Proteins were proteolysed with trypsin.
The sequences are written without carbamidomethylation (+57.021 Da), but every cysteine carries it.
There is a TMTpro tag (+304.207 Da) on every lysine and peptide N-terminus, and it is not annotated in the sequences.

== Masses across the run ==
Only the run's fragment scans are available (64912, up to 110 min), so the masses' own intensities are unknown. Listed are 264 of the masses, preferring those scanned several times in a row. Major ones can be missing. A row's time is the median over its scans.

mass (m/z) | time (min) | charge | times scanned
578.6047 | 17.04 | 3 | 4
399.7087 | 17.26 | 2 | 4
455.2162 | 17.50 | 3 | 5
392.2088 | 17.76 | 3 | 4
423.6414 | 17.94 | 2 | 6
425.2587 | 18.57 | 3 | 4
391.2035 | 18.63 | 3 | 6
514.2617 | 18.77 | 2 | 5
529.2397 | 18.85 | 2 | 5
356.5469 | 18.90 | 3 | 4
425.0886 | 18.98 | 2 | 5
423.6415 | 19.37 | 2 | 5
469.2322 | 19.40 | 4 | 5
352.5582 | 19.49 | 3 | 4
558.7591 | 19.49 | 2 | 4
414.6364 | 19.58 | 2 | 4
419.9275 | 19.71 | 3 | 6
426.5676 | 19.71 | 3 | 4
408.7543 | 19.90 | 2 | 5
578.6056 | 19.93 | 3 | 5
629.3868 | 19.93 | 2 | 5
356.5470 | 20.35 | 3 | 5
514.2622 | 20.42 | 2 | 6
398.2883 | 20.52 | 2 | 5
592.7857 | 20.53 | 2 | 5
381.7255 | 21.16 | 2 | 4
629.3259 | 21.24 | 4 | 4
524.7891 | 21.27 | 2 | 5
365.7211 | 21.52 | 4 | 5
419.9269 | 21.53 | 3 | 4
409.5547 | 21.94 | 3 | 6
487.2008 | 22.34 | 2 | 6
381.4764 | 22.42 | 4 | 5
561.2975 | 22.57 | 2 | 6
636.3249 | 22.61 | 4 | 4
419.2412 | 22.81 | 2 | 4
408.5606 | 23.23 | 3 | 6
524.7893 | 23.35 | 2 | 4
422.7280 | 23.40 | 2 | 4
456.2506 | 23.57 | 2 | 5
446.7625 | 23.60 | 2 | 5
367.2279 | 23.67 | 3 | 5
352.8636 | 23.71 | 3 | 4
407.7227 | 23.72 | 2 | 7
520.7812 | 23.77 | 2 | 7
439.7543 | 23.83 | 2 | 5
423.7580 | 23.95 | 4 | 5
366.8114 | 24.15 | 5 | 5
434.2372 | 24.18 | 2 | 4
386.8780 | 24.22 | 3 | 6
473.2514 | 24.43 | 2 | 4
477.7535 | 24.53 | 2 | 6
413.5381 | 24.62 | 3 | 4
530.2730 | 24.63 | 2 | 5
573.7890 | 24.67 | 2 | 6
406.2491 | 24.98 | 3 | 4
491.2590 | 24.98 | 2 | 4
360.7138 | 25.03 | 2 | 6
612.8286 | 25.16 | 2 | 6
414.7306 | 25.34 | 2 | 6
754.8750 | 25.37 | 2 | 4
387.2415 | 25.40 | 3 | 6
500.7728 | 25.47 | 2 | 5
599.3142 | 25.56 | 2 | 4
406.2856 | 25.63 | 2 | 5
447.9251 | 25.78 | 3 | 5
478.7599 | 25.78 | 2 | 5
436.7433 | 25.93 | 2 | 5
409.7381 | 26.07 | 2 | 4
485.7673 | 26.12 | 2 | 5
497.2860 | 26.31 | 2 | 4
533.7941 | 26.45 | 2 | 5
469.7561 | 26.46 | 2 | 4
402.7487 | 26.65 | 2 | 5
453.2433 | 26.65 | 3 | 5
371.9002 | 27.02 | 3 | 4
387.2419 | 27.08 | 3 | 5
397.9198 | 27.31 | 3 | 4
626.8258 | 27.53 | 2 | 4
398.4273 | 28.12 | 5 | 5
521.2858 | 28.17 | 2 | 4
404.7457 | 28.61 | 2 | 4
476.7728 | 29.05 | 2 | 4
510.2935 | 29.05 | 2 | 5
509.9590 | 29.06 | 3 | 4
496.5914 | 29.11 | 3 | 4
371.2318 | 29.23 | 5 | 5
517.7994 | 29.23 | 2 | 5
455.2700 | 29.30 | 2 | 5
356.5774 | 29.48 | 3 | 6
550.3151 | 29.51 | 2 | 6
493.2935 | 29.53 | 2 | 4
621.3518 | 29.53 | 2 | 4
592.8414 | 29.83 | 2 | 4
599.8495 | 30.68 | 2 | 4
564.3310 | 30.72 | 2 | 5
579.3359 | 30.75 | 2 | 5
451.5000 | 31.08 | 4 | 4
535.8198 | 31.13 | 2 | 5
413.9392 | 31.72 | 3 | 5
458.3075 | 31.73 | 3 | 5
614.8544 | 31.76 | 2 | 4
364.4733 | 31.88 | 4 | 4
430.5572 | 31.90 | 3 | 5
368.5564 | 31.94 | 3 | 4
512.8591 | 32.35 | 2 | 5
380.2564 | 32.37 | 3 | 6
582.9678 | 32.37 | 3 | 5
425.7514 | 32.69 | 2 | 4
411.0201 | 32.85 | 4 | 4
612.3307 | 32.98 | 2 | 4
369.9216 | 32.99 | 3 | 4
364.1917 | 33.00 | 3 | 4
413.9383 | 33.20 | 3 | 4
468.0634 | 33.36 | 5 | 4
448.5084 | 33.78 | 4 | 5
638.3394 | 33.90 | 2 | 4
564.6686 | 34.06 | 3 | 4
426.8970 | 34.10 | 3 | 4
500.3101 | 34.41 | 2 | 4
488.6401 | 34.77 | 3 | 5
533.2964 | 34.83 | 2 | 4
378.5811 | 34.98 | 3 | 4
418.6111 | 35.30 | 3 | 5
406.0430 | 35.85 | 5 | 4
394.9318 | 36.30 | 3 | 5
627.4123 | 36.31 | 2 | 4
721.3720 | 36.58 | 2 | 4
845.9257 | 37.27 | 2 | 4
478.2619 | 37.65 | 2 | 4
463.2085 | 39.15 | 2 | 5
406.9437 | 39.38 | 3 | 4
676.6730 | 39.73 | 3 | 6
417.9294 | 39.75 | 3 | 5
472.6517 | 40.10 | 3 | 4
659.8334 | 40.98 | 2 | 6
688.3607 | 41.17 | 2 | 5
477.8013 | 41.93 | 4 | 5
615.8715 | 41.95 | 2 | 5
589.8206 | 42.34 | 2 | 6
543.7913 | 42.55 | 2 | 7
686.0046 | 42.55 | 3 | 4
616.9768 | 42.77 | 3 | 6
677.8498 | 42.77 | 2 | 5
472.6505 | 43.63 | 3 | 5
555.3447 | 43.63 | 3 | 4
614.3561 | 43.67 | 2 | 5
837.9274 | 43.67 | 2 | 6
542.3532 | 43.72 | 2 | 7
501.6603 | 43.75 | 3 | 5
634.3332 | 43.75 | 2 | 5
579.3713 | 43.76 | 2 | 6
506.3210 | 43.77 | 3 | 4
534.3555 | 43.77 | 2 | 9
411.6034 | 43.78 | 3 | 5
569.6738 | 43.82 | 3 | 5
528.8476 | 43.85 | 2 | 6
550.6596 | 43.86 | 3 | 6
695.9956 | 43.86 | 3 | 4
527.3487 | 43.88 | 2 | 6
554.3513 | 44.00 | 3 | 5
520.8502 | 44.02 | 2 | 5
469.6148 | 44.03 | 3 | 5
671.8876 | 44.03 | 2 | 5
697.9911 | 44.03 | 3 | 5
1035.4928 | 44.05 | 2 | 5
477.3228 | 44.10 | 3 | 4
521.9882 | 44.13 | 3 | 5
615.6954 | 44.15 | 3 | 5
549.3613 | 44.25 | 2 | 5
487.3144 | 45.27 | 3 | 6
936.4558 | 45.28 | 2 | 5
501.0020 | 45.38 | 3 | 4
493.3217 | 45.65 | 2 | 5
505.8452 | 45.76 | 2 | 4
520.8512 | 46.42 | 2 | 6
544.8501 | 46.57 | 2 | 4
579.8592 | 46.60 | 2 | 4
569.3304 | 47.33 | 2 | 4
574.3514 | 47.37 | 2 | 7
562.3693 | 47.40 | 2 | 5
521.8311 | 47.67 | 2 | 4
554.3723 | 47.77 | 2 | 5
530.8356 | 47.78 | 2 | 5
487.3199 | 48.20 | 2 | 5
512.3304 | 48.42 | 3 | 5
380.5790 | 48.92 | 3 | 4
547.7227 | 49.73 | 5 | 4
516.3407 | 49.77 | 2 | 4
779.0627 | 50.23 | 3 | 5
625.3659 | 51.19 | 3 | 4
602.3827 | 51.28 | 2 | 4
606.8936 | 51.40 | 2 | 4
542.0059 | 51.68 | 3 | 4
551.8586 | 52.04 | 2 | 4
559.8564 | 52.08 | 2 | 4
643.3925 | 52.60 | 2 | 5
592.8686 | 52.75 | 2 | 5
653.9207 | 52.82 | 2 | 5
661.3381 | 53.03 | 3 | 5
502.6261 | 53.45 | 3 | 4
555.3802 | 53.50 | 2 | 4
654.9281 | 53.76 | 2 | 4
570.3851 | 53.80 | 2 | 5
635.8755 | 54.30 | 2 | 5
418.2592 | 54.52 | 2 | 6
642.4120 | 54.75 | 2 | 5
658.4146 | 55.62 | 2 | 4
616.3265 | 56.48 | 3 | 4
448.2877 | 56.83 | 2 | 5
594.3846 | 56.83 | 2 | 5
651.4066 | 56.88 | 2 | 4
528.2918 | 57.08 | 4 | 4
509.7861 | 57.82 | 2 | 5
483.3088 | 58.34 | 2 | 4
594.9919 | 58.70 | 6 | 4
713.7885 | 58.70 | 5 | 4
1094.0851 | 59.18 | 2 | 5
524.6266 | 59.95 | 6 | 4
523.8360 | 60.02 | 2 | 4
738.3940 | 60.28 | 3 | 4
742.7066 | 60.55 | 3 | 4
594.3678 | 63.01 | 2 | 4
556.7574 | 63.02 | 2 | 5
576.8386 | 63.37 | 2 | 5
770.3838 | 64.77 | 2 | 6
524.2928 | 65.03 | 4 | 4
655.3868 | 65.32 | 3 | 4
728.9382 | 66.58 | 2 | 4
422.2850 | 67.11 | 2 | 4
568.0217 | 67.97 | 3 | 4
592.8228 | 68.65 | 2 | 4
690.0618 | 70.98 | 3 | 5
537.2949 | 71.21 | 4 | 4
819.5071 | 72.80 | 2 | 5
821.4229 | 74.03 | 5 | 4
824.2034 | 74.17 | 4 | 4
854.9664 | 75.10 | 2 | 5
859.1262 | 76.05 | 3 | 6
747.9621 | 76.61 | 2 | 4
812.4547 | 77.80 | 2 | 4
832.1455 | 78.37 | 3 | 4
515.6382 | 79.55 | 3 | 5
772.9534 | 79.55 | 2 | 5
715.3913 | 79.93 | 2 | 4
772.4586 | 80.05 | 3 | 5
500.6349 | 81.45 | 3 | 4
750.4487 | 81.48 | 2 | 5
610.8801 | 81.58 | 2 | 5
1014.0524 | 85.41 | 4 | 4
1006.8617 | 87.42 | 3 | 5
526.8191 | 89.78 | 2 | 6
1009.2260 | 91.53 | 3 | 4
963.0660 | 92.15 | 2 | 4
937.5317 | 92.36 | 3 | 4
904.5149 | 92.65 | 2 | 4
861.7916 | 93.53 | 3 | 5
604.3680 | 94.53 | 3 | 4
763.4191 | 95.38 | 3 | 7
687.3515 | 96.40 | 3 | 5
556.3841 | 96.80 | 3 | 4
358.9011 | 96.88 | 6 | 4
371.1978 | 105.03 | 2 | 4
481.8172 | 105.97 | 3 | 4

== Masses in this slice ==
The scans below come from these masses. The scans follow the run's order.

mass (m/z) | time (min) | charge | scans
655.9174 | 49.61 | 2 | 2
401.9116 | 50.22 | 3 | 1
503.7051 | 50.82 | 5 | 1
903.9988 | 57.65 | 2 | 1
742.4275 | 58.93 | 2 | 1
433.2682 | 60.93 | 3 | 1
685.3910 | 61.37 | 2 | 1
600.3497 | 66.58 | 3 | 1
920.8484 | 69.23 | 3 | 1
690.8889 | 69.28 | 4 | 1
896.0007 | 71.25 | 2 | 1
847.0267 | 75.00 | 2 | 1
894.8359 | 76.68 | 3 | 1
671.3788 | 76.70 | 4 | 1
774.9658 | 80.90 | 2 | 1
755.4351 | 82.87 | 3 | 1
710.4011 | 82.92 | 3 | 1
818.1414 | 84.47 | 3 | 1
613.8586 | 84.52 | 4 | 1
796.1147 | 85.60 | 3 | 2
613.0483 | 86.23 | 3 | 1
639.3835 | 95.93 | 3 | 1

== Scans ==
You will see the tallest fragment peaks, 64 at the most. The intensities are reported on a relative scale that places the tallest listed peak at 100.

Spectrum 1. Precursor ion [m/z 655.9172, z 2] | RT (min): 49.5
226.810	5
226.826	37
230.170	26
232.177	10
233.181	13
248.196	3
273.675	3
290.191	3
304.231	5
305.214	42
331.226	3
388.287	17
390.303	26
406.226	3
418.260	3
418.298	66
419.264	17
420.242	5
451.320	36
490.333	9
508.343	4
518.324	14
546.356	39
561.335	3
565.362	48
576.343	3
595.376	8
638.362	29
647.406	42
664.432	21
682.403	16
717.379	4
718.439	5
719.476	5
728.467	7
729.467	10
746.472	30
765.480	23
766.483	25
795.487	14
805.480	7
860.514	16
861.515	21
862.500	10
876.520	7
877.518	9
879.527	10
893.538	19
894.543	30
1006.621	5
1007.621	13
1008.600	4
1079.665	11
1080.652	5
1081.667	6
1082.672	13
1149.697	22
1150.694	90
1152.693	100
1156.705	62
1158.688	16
Matched peaks: 418.298 is b1 | 647.406 is b3 | 305.214 is whole tag | 546.356 is b2 | 451.320 is y1 | 390.303 is a1 | 765.480 is y5 | 664.432 is y4 | 893.538 is y6 | 860.514 is b6 | 718.439 is b4
Putative peptide: IQTAAAK [0.65]; alternatively something unlisted [0.35]
Probably mixed in: NVLSSGK, charge 2, m/z 656.91; its peaks: 508.343 is y2 | 518.324 is b2 | 595.376 is y3 | 682.403 is y4 | 795.487 is y5 | 805.480 is b5 | 862.500 is b6

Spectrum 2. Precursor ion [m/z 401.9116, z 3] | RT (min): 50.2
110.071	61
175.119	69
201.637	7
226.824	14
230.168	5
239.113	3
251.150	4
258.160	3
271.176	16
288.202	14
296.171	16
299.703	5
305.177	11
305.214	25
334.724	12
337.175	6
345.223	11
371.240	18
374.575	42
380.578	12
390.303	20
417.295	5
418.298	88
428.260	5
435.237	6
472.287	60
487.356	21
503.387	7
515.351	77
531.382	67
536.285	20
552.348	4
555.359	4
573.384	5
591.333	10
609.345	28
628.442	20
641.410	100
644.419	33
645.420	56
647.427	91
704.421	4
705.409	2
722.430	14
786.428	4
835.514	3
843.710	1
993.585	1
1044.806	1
Matched peaks: 418.298 is b1 | 175.119 is y1 | 531.382 is b2 | 110.071 is imm(H) | 472.287 is y4-CH4SO | 609.345 is y5-CH4SO | 305.214 is whole tag | 536.285 is y4 | 390.303 is a1 | 371.240 is y3-CH4SO | 271.176 is y2-NH3 | 288.202 is y2 | 722.430 is y6-CH4SO | 380.578 is p-CH4SO 3+ | 334.724 is b3 2+ | 305.177 is y5-CH4SO 2+ | 503.387 is a2 | 337.175 is y5 2+ | 435.237 is y3 | 786.428 is y6
Putative peptide: LLHTM[+15.9949]LR [0.99]

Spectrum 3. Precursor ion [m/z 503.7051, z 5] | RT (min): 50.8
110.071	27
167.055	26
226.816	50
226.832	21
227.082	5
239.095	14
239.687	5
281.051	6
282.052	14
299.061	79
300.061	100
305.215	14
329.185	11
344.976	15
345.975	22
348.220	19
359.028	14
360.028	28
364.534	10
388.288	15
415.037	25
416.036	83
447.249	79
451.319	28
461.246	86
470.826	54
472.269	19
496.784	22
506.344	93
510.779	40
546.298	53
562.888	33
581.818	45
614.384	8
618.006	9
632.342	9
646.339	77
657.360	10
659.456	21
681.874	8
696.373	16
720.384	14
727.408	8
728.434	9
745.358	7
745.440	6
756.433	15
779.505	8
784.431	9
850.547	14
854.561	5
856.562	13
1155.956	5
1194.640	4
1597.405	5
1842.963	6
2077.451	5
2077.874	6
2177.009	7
Matched peaks: 506.344 is y4 2+ | 461.246 is b6 2+ | 646.339 is b10 2+ | 470.826 is y3 2+ | 546.298 is b8 2+ | 581.818 is b9 2+ | 510.779 is b7 2+ | 562.888 is y5 2+ | 451.319 is y1 | 110.071 is imm(H) | 756.433 is a5 | 305.215 is whole tag | 364.534 is b8 3+ | 784.431 is b5 | 727.408 is b4
Putative peptide: GVHEGHVAAEVIAGKK [0.99]

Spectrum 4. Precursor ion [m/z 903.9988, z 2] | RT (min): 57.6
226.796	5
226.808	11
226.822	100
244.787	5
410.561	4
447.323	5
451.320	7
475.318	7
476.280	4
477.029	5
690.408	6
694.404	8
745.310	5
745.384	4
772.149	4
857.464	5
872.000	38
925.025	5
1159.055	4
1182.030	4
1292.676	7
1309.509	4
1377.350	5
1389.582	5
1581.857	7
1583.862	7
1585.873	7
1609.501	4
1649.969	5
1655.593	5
Matched peaks: 872.000 is p-CH4SO 2+ | 694.404 is y4 | 451.320 is y1 | 1292.676 is b10-CH4SO | 475.318 is b2 | 690.408 is b4 | 447.323 is a2 | 857.464 is y5
Putative peptide: GISQM[+15.9949]IYGADK [0.90]

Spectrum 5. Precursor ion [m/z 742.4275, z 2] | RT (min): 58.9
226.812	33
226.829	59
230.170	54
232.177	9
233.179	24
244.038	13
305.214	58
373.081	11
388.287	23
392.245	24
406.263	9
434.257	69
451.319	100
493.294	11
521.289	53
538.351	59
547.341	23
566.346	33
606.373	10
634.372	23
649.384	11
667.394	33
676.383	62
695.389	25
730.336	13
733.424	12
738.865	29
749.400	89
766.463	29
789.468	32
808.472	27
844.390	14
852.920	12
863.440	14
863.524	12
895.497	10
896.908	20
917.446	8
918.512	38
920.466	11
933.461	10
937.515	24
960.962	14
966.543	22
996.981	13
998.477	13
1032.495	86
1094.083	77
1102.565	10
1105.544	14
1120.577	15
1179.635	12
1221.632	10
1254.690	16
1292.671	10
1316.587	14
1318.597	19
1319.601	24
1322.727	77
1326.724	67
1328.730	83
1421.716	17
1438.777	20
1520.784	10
Matched peaks: 451.319 is y1 | 434.257 is b1 | 676.383 is b3 | 305.214 is whole tag | 918.512 is b5 | 566.346 is y2 | 789.468 is b4 | 808.472 is y4 | 695.389 is y3 | 937.515 is y5 | 547.341 is b2 | 733.424 is p-H2O 2+ | 406.263 is a1
Putative peptide: EIELEDK [0.99]

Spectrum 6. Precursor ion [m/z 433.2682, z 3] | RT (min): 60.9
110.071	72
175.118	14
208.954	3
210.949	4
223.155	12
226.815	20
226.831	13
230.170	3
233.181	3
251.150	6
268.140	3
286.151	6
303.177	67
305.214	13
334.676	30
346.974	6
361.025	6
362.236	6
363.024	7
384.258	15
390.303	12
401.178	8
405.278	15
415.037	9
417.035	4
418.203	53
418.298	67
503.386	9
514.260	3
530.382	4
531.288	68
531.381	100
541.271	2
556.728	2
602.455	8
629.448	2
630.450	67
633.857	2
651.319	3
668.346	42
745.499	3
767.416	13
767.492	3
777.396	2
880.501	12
Matched peaks: 531.381 is b2 | 110.071 is imm(H) | 531.288 is y5 | 418.298 is b1 | 303.177 is y3 | 630.450 is b3 | 418.203 is y4 | 668.346 is y6 | 334.676 is y6 2+ | 384.258 is b4 2+ | 175.118 is y1 | 767.416 is y7 | 305.214 is whole tag | 880.501 is y8 | 223.155 is int. HI-CO | 390.303 is a1 | 503.386 is a2 | 401.178 is y4-NH3 | 602.455 is a3 | 251.150 is int. HI | 286.151 is y3-NH3 | 514.260 is y5-NH3 | 651.319 is y6-NH3
Putative peptide: LLVHIDGAR [0.99]

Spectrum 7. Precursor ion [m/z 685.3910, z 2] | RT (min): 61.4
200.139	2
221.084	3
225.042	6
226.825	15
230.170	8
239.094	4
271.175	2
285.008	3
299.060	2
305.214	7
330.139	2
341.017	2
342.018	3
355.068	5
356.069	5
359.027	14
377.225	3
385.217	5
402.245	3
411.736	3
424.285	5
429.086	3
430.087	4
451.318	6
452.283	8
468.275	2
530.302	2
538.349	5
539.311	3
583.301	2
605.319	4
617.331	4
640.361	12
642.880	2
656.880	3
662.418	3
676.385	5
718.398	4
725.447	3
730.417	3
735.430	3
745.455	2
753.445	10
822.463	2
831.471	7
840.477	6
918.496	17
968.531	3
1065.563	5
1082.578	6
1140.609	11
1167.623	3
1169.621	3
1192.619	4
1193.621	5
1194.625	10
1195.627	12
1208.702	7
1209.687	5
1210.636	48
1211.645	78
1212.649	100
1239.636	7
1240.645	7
Matched peaks: 918.496 is y8 | 640.361 is b3 | 753.445 is b4 | 452.283 is b1 | 831.471 is y7 | 305.214 is whole tag | 840.477 is b5 | 1082.578 is b7 | 385.217 is y3-NH3 | 1065.563 is b7-NH3 | 424.285 is a1 | 676.385 is p-H2O 2+ | 617.331 is y5 | 968.531 is b6 | 539.311 is b2 | 725.447 is a4 | 730.417 is y6 | 402.245 is y3 | 735.430 is b4-H2O | 530.302 is y4 | 822.463 is b5-H2O | 330.139 is int. SQN | 271.175 is y2-NH3
Putative peptide: FSTLSQNIR [0.99]

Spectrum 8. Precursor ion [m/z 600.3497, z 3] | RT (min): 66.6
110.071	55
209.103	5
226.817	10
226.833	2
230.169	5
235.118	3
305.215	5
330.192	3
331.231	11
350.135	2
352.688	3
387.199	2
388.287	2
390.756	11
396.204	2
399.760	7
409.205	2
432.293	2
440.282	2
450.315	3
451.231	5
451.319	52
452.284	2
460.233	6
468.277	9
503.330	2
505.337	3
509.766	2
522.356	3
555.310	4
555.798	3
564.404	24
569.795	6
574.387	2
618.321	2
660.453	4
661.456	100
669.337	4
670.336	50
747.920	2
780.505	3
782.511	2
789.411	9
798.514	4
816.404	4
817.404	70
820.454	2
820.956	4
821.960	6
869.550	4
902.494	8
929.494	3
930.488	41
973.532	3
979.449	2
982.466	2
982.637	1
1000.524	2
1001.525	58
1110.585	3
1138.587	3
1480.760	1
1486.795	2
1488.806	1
Matched peaks: 661.456 is y3 | 817.404 is b4 | 1001.525 is b6 | 110.071 is imm(H) | 451.319 is y1 | 670.336 is b3 | 930.488 is b5 | 564.404 is y2 | 331.231 is y3 2+ | 468.277 is b1 | 789.411 is a4 | 902.494 is a5 | 399.760 is y4 2+ | 569.795 is b7 2+ | 305.215 is whole tag | 209.103 is int. AH | 869.550 is y5 | 555.310 is b2 | 798.514 is y4 | 1110.585 is a7 | 235.118 is int. HP | 780.505 is y4-H2O | 973.532 is a6 | 1138.587 is b7 | 440.282 is a1 | 350.135 is int. SDF | 618.321 is b8 2+ | 982.637 is y6
Putative peptide: YSDFIAHPIK [0.99]

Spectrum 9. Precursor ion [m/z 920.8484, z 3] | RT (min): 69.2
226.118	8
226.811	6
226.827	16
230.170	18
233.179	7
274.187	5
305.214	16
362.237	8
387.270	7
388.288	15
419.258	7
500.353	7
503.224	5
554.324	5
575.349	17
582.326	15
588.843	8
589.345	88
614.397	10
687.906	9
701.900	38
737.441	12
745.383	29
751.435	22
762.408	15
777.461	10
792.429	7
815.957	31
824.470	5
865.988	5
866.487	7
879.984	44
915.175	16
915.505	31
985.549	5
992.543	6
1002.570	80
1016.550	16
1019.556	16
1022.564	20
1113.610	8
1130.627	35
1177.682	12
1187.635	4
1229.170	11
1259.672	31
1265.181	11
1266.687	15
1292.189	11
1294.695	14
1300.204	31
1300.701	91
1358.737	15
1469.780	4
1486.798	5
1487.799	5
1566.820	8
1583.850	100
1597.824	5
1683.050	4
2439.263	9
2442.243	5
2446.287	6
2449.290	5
Matched peaks: 1583.850 is y13 | 589.345 is b5 2+ | 1002.570 is y8 | 879.984 is b10 2+ | 701.900 is b7 2+ | 1130.627 is y9 | 1259.672 is y10 | 815.957 is b9 2+ | 915.505 is p-NH3 3+ iso1 | 745.383 is b4 | 751.435 is b8 2+ | 305.214 is whole tag | 915.175 is p-NH3 3+ | 1358.737 is y11 | 1177.682 is b5 | 614.397 is y5 | 777.461 is y6 | 226.118 is int. PQ | 362.237 is b1 | 1566.820 is y13-NH3 | 1113.610 is y9-NH3 | 387.270 is y3 | 419.258 is b2 | 500.353 is y4 | 792.429 is y13 2+ | 992.543 is b12 2+ | 985.549 is y8-NH3 | 1487.799 is y12 iso1 | 1486.798 is y12 | 274.187 is y2 | 554.324 is a3 | 503.224 is int. PQYN | 1187.635 is b15 2+ | 1469.780 is y12-NH3
Putative peptide: GGYYKPQVEQPQYNLLVR [0.99]

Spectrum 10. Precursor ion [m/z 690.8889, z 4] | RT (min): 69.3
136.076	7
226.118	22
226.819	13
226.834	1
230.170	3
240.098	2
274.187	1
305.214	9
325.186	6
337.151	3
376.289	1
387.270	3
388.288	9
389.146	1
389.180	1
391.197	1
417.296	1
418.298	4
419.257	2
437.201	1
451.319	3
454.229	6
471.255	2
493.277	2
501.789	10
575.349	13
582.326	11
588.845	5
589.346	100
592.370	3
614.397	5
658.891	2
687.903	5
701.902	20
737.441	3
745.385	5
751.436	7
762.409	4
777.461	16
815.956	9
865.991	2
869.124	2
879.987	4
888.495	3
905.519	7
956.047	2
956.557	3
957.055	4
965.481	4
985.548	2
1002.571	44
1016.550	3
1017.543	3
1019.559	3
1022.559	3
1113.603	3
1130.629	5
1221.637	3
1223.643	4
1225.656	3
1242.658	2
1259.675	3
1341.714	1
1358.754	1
The same neutral mass as scan 9, in a different charge state and at about the same time. The peaks in common include that scan's b10 2+, y2, y3, y5, y6, y8, y9 and y10.
Matched peaks: 589.346 is b5 2+ | 1002.571 is y8 | 226.118 is int. PQ | 701.902 is b7 2+ | 777.461 is y6 | 582.326 is b3 | 501.789 is y8 2+ | 815.956 is b9 2+ | 305.214 is whole tag | 751.436 is b8 2+ | 905.519 is y7 | 136.076 is imm(Y) | 325.186 is int. PQV | 454.229 is int. PQVE | 614.397 is y5 | 745.385 is b4 | 1130.629 is y9 | 879.987 is b10 2+ | 1259.675 is y10 | 387.270 is y3 | 888.495 is y7-NH3 | 1113.603 is y9-NH3 | 419.257 is b2 | 493.277 is y8-NH3 2+ | 985.548 is y8-NH3 | 274.187 is y2 | 389.180 is int. PQY | 1341.714 is y11-NH3 | 391.197 is int. YNL
Putative peptide: GGYYKPQVEQPQYNLLVR [0.99]

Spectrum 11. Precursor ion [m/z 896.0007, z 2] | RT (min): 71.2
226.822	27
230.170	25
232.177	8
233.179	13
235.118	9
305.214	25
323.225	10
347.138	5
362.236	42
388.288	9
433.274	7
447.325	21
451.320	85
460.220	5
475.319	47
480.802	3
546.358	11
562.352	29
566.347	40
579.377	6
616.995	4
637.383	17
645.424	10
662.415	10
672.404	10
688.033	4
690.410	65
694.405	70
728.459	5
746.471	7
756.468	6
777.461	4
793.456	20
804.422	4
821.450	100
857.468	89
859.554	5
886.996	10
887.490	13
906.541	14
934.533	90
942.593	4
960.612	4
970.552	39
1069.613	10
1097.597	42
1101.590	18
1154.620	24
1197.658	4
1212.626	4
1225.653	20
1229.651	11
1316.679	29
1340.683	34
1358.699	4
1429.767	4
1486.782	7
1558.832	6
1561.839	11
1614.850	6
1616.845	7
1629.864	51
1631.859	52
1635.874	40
Relative to scan 4, the neutral mass is about 16.00 Da lighter. Shared peaks include scan 4's b2, b4, y1, y4 and y5.
Matched peaks: 821.450 is b5 | 934.533 is b6 | 857.468 is y5 | 451.320 is y1 | 694.405 is y4 | 690.410 is b4 | 475.319 is b2 | 1097.597 is b7 | 362.236 is b1 | 566.347 is y2 | 970.552 is y6 | 1340.683 is b10 | 1316.679 is y9 | 562.352 is b3 | 305.214 is whole tag | 1154.620 is b8 | 447.325 is a2 | 1225.653 is b9 | 793.456 is a5 | 1101.590 is y7 | 637.383 is y3 | 906.541 is a6 | 887.490 is p-NH3 2+ | 1229.651 is y8 | 886.996 is p-H2O 2+ | 662.415 is a4 | 672.404 is b4-H2O | 460.220 is int. ISQM | 347.138 is int. SQM | 1212.626 is y8-NH3 | 1429.767 is y10 | 804.422 is b5-NH3 | 1197.658 is a9
Putative peptide: GISQMIYGADK [0.99]

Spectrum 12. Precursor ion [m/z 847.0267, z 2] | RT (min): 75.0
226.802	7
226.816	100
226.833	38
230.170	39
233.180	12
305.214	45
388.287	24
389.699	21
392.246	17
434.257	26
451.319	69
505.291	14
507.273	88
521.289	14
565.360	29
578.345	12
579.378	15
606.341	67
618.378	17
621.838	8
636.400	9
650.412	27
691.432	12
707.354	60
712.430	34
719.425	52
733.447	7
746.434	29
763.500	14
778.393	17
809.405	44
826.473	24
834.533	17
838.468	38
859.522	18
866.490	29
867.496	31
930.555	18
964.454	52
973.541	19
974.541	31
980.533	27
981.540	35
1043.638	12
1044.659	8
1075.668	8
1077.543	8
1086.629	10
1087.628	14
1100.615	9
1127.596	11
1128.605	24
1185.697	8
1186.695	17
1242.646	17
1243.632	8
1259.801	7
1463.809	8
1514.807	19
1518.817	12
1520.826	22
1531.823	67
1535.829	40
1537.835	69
Matched peaks: 451.319 is y1 | 305.214 is whole tag | 746.434 is b4 | 650.412 is y3 | 434.257 is b1 | 930.555 is b6 | 859.522 is b5 | 618.378 is b3 | 834.533 is y5 | 579.378 is y2 | 763.500 is y4 | 505.291 is b2 | 1043.638 is b7 | 1075.668 is y7 | 1259.801 is y9
Putative peptide: EALQLALAQK [0.99]
Probably mixed in: SDVLFNFNK, charge 2, m/z 846.48; its peaks: 507.273 is b2 | 565.360 is y2 | 606.341 is b3 | 712.430 is y3 | 719.425 is b4 | 826.473 is y4 | 866.490 is b5 | 973.541 is y5 | 980.533 is b6 | 1086.629 is y6 | 1127.596 is b7 | 1185.697 is y7

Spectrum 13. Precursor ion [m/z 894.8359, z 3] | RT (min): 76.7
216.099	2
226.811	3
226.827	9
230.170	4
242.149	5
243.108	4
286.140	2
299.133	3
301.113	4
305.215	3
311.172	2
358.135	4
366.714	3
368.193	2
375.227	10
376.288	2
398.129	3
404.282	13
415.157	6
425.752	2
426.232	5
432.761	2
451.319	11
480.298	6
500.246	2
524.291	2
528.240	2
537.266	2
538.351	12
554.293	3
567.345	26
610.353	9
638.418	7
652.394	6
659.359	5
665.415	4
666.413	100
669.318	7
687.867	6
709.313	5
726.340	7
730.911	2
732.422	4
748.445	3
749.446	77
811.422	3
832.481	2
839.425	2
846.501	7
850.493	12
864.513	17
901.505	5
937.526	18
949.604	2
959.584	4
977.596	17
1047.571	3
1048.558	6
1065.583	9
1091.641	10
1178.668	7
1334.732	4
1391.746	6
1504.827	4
Matched peaks: 666.413 is b3 | 749.446 is y4 | 567.345 is b2 | 937.526 is y6 | 864.513 is b5 | 977.596 is b6 | 404.282 is b1 | 538.351 is y2 | 850.493 is y5 | 451.319 is y1 | 375.227 is y4 2+ | 1091.641 is b7 | 1065.583 is y7 | 1178.668 is y8 | 846.501 is b5-H2O | 669.318 is int. PTLNQD | 638.418 is a3 | 652.394 is y3 | 1391.746 is b10 | 1048.558 is y7-NH3 | 415.157 is int. NQDG | 242.149 is int. IQ | 426.232 is int. PTLN | 959.584 is b6-H2O | 243.108 is int. NQ | 358.135 is int. NQD | 1504.827 is b11 | 301.113 is int. QDG | 732.422 is y4-NH3 | 1334.732 is b9 | 554.293 is int. PTLNQ | 299.133 is int. PNS | 366.714 is y4-NH3 2+ | 1047.571 is y7-H2O | 305.215 is whole tag | 524.291 is y7-H2O 2+ | 376.288 is a1 | 949.604 is a6 | 832.481 is y5-H2O | 425.752 is y5 2+ | 286.140 is int. DGI | 216.099 is int. QS
Putative peptide: VYVPTLNQDGIIQSTPNSK [0.99]

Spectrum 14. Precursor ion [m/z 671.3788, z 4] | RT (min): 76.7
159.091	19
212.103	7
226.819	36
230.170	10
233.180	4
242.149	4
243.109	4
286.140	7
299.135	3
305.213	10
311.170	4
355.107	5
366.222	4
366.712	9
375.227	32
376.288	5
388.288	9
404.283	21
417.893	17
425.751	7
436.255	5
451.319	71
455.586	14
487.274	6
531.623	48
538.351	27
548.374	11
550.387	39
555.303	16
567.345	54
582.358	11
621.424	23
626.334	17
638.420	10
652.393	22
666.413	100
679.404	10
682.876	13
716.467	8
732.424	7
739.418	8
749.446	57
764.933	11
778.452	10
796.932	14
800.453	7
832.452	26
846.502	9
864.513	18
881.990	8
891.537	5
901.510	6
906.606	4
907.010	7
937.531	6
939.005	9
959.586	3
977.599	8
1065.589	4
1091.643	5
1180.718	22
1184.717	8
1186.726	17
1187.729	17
Same neutral mass as scan 13, at another charge and at about the same time. Shared peaks include scan 13's y1, y2, y3, y4, y4 2+, y5 2+, y6 and y7.
Matched peaks: 666.413 is b3 | 451.319 is y1 | 749.446 is y4 | 567.345 is b2 | 375.227 is y4 2+ | 538.351 is y2 | 652.393 is y3 | 404.283 is b1 | 864.513 is b5 | 305.213 is whole tag | 638.420 is a3 | 366.712 is y4-NH3 2+ | 846.502 is b5-H2O | 977.599 is b6 | 212.103 is int. PN | 425.751 is y5 2+ | 286.140 is int. DGI | 732.424 is y4-NH3 | 937.531 is y6 | 1091.643 is b7 | 376.288 is a1 | 1065.589 is y7 | 242.149 is int. IQ | 243.109 is int. NQ | 366.222 is y4-H2O 2+ | 959.586 is b6-H2O | 299.135 is int. PNS
Putative peptide: VYVPTLNQDGIIQSTPNSK [0.99]

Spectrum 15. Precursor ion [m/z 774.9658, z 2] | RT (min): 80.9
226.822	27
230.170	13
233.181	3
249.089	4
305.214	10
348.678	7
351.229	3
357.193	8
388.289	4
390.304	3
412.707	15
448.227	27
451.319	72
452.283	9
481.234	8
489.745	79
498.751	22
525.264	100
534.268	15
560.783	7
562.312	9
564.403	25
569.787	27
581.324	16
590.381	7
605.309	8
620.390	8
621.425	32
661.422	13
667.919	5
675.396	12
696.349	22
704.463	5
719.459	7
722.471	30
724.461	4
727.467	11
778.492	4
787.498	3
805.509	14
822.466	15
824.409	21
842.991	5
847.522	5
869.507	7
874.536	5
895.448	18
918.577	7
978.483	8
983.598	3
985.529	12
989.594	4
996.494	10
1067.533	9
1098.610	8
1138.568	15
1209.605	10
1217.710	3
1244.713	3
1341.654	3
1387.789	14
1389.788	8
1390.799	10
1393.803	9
Matched peaks: 451.319 is y1 | 564.403 is y2 | 822.466 is b5 | 985.529 is b6 | 675.396 is b4 | 727.467 is y3 | 305.214 is whole tag | 562.312 is b3 | 1098.610 is b7 | 874.536 is y4
Putative peptide: GAELFYLK [0.75]; alternatively something unlisted [0.25]
Probably mixed in: FEDQATAAAMLM[+15.9949]TGIK, charge 3, m/z 774.75; its peaks: 581.324 is b2 | 621.425 is y3 | 696.349 is b3 | 722.471 is y4 | 824.409 is b4 | 869.507 is y5 | 895.448 is b5 | 996.494 is b6 | 1067.533 is b7 | 1138.568 is b8 | 1209.605 is b9

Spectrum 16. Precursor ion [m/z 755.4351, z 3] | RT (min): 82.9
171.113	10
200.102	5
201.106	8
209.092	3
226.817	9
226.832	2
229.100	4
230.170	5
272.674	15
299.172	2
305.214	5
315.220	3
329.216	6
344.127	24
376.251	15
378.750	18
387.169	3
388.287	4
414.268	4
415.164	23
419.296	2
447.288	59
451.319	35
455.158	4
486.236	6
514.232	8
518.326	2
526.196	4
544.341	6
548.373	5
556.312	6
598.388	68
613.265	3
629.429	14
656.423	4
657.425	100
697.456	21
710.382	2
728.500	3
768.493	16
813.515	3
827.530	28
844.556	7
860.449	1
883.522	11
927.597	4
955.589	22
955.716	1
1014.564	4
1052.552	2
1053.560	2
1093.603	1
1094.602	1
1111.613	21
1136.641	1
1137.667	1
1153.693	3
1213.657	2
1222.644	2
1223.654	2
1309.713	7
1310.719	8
Matched peaks: 657.425 is b4 | 598.388 is y2 | 447.288 is b2 | 451.319 is y1 | 827.530 is b6 | 344.127 is int. PMD | 415.164 is int. PMDA | 955.589 is b7 | 697.456 is y3 | 1111.613 is y7 | 768.493 is y4 | 376.251 is b1 | 629.429 is a4 | 883.522 is y5 | 171.113 is int. VA | 514.232 is int. PMDAV | 201.106 is int. PM-CO | 1310.719 is y9 iso1 | 1309.713 is y9 | 556.312 is y7 2+ | 544.341 is b3 | 305.214 is whole tag | 200.102 is int. AQ | 927.597 is a7 | 1014.564 is y6 | 229.100 is int. PM | 613.265 is int. PTPMDA | 1153.693 is b9 | 299.172 is int. VAQ | 710.382 is y10-H2O 2+ | 419.296 is a2 | 1094.602 is y7-H2O iso1 | 1093.603 is y7-H2O
Putative peptide: AAPIVAQPTPMDAVFK [0.99]

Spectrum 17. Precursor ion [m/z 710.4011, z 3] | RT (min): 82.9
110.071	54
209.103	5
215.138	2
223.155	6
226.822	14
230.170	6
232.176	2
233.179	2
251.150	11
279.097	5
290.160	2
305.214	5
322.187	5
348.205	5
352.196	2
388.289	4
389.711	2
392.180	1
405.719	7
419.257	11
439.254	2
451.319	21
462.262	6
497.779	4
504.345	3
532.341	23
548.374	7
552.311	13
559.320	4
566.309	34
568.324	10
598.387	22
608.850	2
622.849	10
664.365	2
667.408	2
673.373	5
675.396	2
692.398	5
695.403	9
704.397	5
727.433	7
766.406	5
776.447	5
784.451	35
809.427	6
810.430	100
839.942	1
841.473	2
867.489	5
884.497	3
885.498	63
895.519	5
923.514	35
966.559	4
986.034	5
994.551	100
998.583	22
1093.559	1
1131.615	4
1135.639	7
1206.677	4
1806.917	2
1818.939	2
Matched peaks: 810.430 is b4 | 994.551 is b6 | 885.498 is y5 | 110.071 is imm(H) | 923.514 is b5 | 784.451 is y4 | 566.309 is b7 2+ | 532.341 is b2 | 598.387 is y2 | 998.583 is y6 | 451.319 is y1 | 419.257 is b1 | 251.150 is int. HL | 622.849 is b8 2+ | 568.324 is y7 2+ | 695.403 is b3 | 727.433 is y3 | 1135.639 is y7 | 223.155 is int. HL-CO | 305.214 is whole tag | 322.187 is int. IAH | 279.097 is int. YD | 704.397 is p-H2O 3+ | 867.489 is y5-H2O | 209.103 is int. AH | 673.373 is b9 2+ | 895.519 is a5 | 766.406 is b11 2+ | 559.320 is y7-H2O 2+ | 1131.615 is b7 | 966.559 is a6 | 1206.677 is y8 | 504.345 is a2 | 664.365 is b9-H2O 2+ | 352.196 is int. HLT | 667.408 is a3 | 215.138 is int. LT | 839.942 is b12 2+ | 392.180 is int. IYD
Putative peptide: NIYDIAHLTGEFK [0.99]

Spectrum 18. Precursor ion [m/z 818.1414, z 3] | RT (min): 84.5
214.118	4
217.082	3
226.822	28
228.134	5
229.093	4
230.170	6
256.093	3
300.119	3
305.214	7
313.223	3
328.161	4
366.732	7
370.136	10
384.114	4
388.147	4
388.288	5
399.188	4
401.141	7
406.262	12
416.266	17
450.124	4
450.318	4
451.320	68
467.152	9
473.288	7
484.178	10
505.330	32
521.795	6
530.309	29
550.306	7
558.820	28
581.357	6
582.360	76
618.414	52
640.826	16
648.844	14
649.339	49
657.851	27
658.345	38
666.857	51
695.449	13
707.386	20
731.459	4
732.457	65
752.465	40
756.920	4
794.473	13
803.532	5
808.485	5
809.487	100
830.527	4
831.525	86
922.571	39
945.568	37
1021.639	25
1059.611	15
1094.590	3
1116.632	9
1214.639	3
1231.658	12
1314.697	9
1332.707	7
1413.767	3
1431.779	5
Matched peaks: 809.487 is y5 | 831.525 is b5 | 582.360 is y2 | 451.320 is y1 | 732.457 is b4 | 618.414 is b3 | 752.465 is y4 | 922.571 is y6 | 945.568 is b6 | 505.330 is b2 | 1021.639 is y7 | 1059.611 is b7 | 695.449 is y3 | 1231.658 is b9 | 406.262 is b1 | 1314.697 is b10-H2O | 1116.632 is b8 | 401.141 is int. NNGD | 1332.707 is b10 | 305.214 is whole tag | 228.134 is int. IN | 803.532 is a5 | 1431.779 is b11 | 229.093 is int. NN | 214.118 is int. NV | 328.161 is int. NVN | 388.147 is int. NGDT | 217.082 is int. DT | 1214.639 is b9-NH3 | 1413.767 is b11-H2O
Putative peptide: TVINVNNGDTVVLGGLMK [0.99]

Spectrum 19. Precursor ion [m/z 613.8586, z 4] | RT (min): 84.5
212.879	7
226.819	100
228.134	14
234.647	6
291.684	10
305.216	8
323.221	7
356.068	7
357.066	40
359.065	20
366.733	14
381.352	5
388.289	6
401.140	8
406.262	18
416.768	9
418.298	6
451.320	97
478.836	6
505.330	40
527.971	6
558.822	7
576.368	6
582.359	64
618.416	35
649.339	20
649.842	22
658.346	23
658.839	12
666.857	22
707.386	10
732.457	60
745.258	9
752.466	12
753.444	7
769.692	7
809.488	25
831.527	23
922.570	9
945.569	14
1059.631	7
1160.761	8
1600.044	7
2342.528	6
The same neutral mass as scan 18, at another charge and at about the same time. Shared peaks include scan 18's b4, b5, b6, y1, y2, y4, y5 and y6.
Matched peaks: 451.320 is y1 | 582.359 is y2 | 732.457 is b4 | 505.330 is b2 | 618.416 is b3 | 809.488 is y5 | 831.527 is b5 | 406.262 is b1 | 228.134 is int. IN | 945.569 is b6 | 752.466 is y4 | 291.684 is y2 2+ | 922.570 is y6 | 305.216 is whole tag | 401.140 is int. NNGD
Putative peptide: TVINVNNGDTVVLGGLMK [0.99]

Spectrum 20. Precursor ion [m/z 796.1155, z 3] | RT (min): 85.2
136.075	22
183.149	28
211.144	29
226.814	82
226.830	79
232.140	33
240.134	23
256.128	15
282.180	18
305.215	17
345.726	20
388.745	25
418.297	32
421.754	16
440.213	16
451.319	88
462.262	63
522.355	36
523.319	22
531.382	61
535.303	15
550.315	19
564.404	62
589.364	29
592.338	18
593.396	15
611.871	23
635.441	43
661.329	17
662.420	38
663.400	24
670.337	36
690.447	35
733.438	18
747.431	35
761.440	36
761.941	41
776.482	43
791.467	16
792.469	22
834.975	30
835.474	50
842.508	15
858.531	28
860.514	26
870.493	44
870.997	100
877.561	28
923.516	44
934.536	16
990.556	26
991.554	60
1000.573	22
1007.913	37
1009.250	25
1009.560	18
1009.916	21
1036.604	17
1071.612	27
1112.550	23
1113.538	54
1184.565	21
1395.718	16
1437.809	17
Matched peaks: 451.319 is y1 | 564.404 is y2 | 991.554 is b8 | 635.441 is y3 | 747.431 is b6 | 589.364 is b4 | 877.561 is y5 | 860.514 is b7 | 305.215 is whole tag | 842.508 is b7-H2O
Putative peptide: GGAVGTLMSNM[+15.9949]GLELALK [0.95]

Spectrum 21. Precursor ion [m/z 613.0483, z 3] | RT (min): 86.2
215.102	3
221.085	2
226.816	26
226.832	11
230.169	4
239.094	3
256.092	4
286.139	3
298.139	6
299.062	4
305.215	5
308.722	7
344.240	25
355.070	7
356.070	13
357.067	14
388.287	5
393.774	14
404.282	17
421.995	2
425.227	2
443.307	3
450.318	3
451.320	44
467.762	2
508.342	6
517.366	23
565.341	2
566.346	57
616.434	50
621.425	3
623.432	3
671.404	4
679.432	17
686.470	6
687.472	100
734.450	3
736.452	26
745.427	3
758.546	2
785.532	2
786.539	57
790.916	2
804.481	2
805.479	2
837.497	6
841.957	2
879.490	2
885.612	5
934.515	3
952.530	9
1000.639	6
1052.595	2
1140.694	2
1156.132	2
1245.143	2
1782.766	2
Matched peaks: 687.472 is b4 | 786.539 is b5 | 566.346 is y2 | 616.434 is b3 | 451.320 is y1 | 736.452 is y4 | 517.366 is b2 | 679.432 is y3 | 404.282 is b1 | 952.530 is y6 | 837.497 is y5 | 1000.639 is b7 | 305.215 is whole tag | 885.612 is b6 | 934.515 is y6-H2O | 215.102 is int. VD | 286.139 is int. GLD | 467.762 is y6-H2O 2+ | 758.546 is a5 | 1140.694 is b9-H2O
Putative peptide: VIVAVVDTGLDK [0.99]

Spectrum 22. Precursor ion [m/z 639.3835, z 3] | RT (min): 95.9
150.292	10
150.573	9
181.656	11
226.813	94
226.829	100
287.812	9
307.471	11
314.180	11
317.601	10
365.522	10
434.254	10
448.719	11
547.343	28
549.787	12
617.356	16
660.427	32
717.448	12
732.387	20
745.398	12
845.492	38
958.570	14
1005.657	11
Matched peaks: 845.492 is b5 | 660.427 is b3 | 547.343 is b2 | 732.387 is y6 | 617.356 is y5 | 958.570 is b6 | 717.448 is b4 | 434.254 is b1
Putative peptide: ELLGQLLLDEIVTR [0.99]

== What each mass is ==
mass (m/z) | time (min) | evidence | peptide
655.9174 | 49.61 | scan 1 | IQTAAAK (uncertain)
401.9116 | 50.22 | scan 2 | LLHTM[+15.9949]LR
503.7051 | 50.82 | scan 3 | GVHEGHVAAEVIAGKK
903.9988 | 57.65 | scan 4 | GISQM[+15.9949]IYGADK
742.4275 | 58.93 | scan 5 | EIELEDK
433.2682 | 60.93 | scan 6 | LLVHIDGAR
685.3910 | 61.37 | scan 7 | FSTLSQNIR
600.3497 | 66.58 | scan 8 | YSDFIAHPIK
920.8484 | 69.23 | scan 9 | GGYYKPQVEQPQYNLLVR
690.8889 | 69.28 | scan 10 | GGYYKPQVEQPQYNLLVR
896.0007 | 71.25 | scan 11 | GISQMIYGADK
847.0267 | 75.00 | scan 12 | EALQLALAQK
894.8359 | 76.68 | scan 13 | VYVPTLNQDGIIQSTPNSK
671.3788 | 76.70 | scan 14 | VYVPTLNQDGIIQSTPNSK
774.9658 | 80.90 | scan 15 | GAELFYLK (uncertain)
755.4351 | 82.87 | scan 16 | AAPIVAQPTPMDAVFK
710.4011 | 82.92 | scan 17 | NIYDIAHLTGEFK
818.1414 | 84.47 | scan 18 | TVINVNNGDTVVLGGLMK
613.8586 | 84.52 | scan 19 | TVINVNNGDTVVLGGLMK
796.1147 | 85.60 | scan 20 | GGAVGTLMSNM[+15.9949]GLELALK
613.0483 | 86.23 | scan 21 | VIVAVVDTGLDK
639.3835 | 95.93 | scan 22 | ELLGQLLLDEIVTR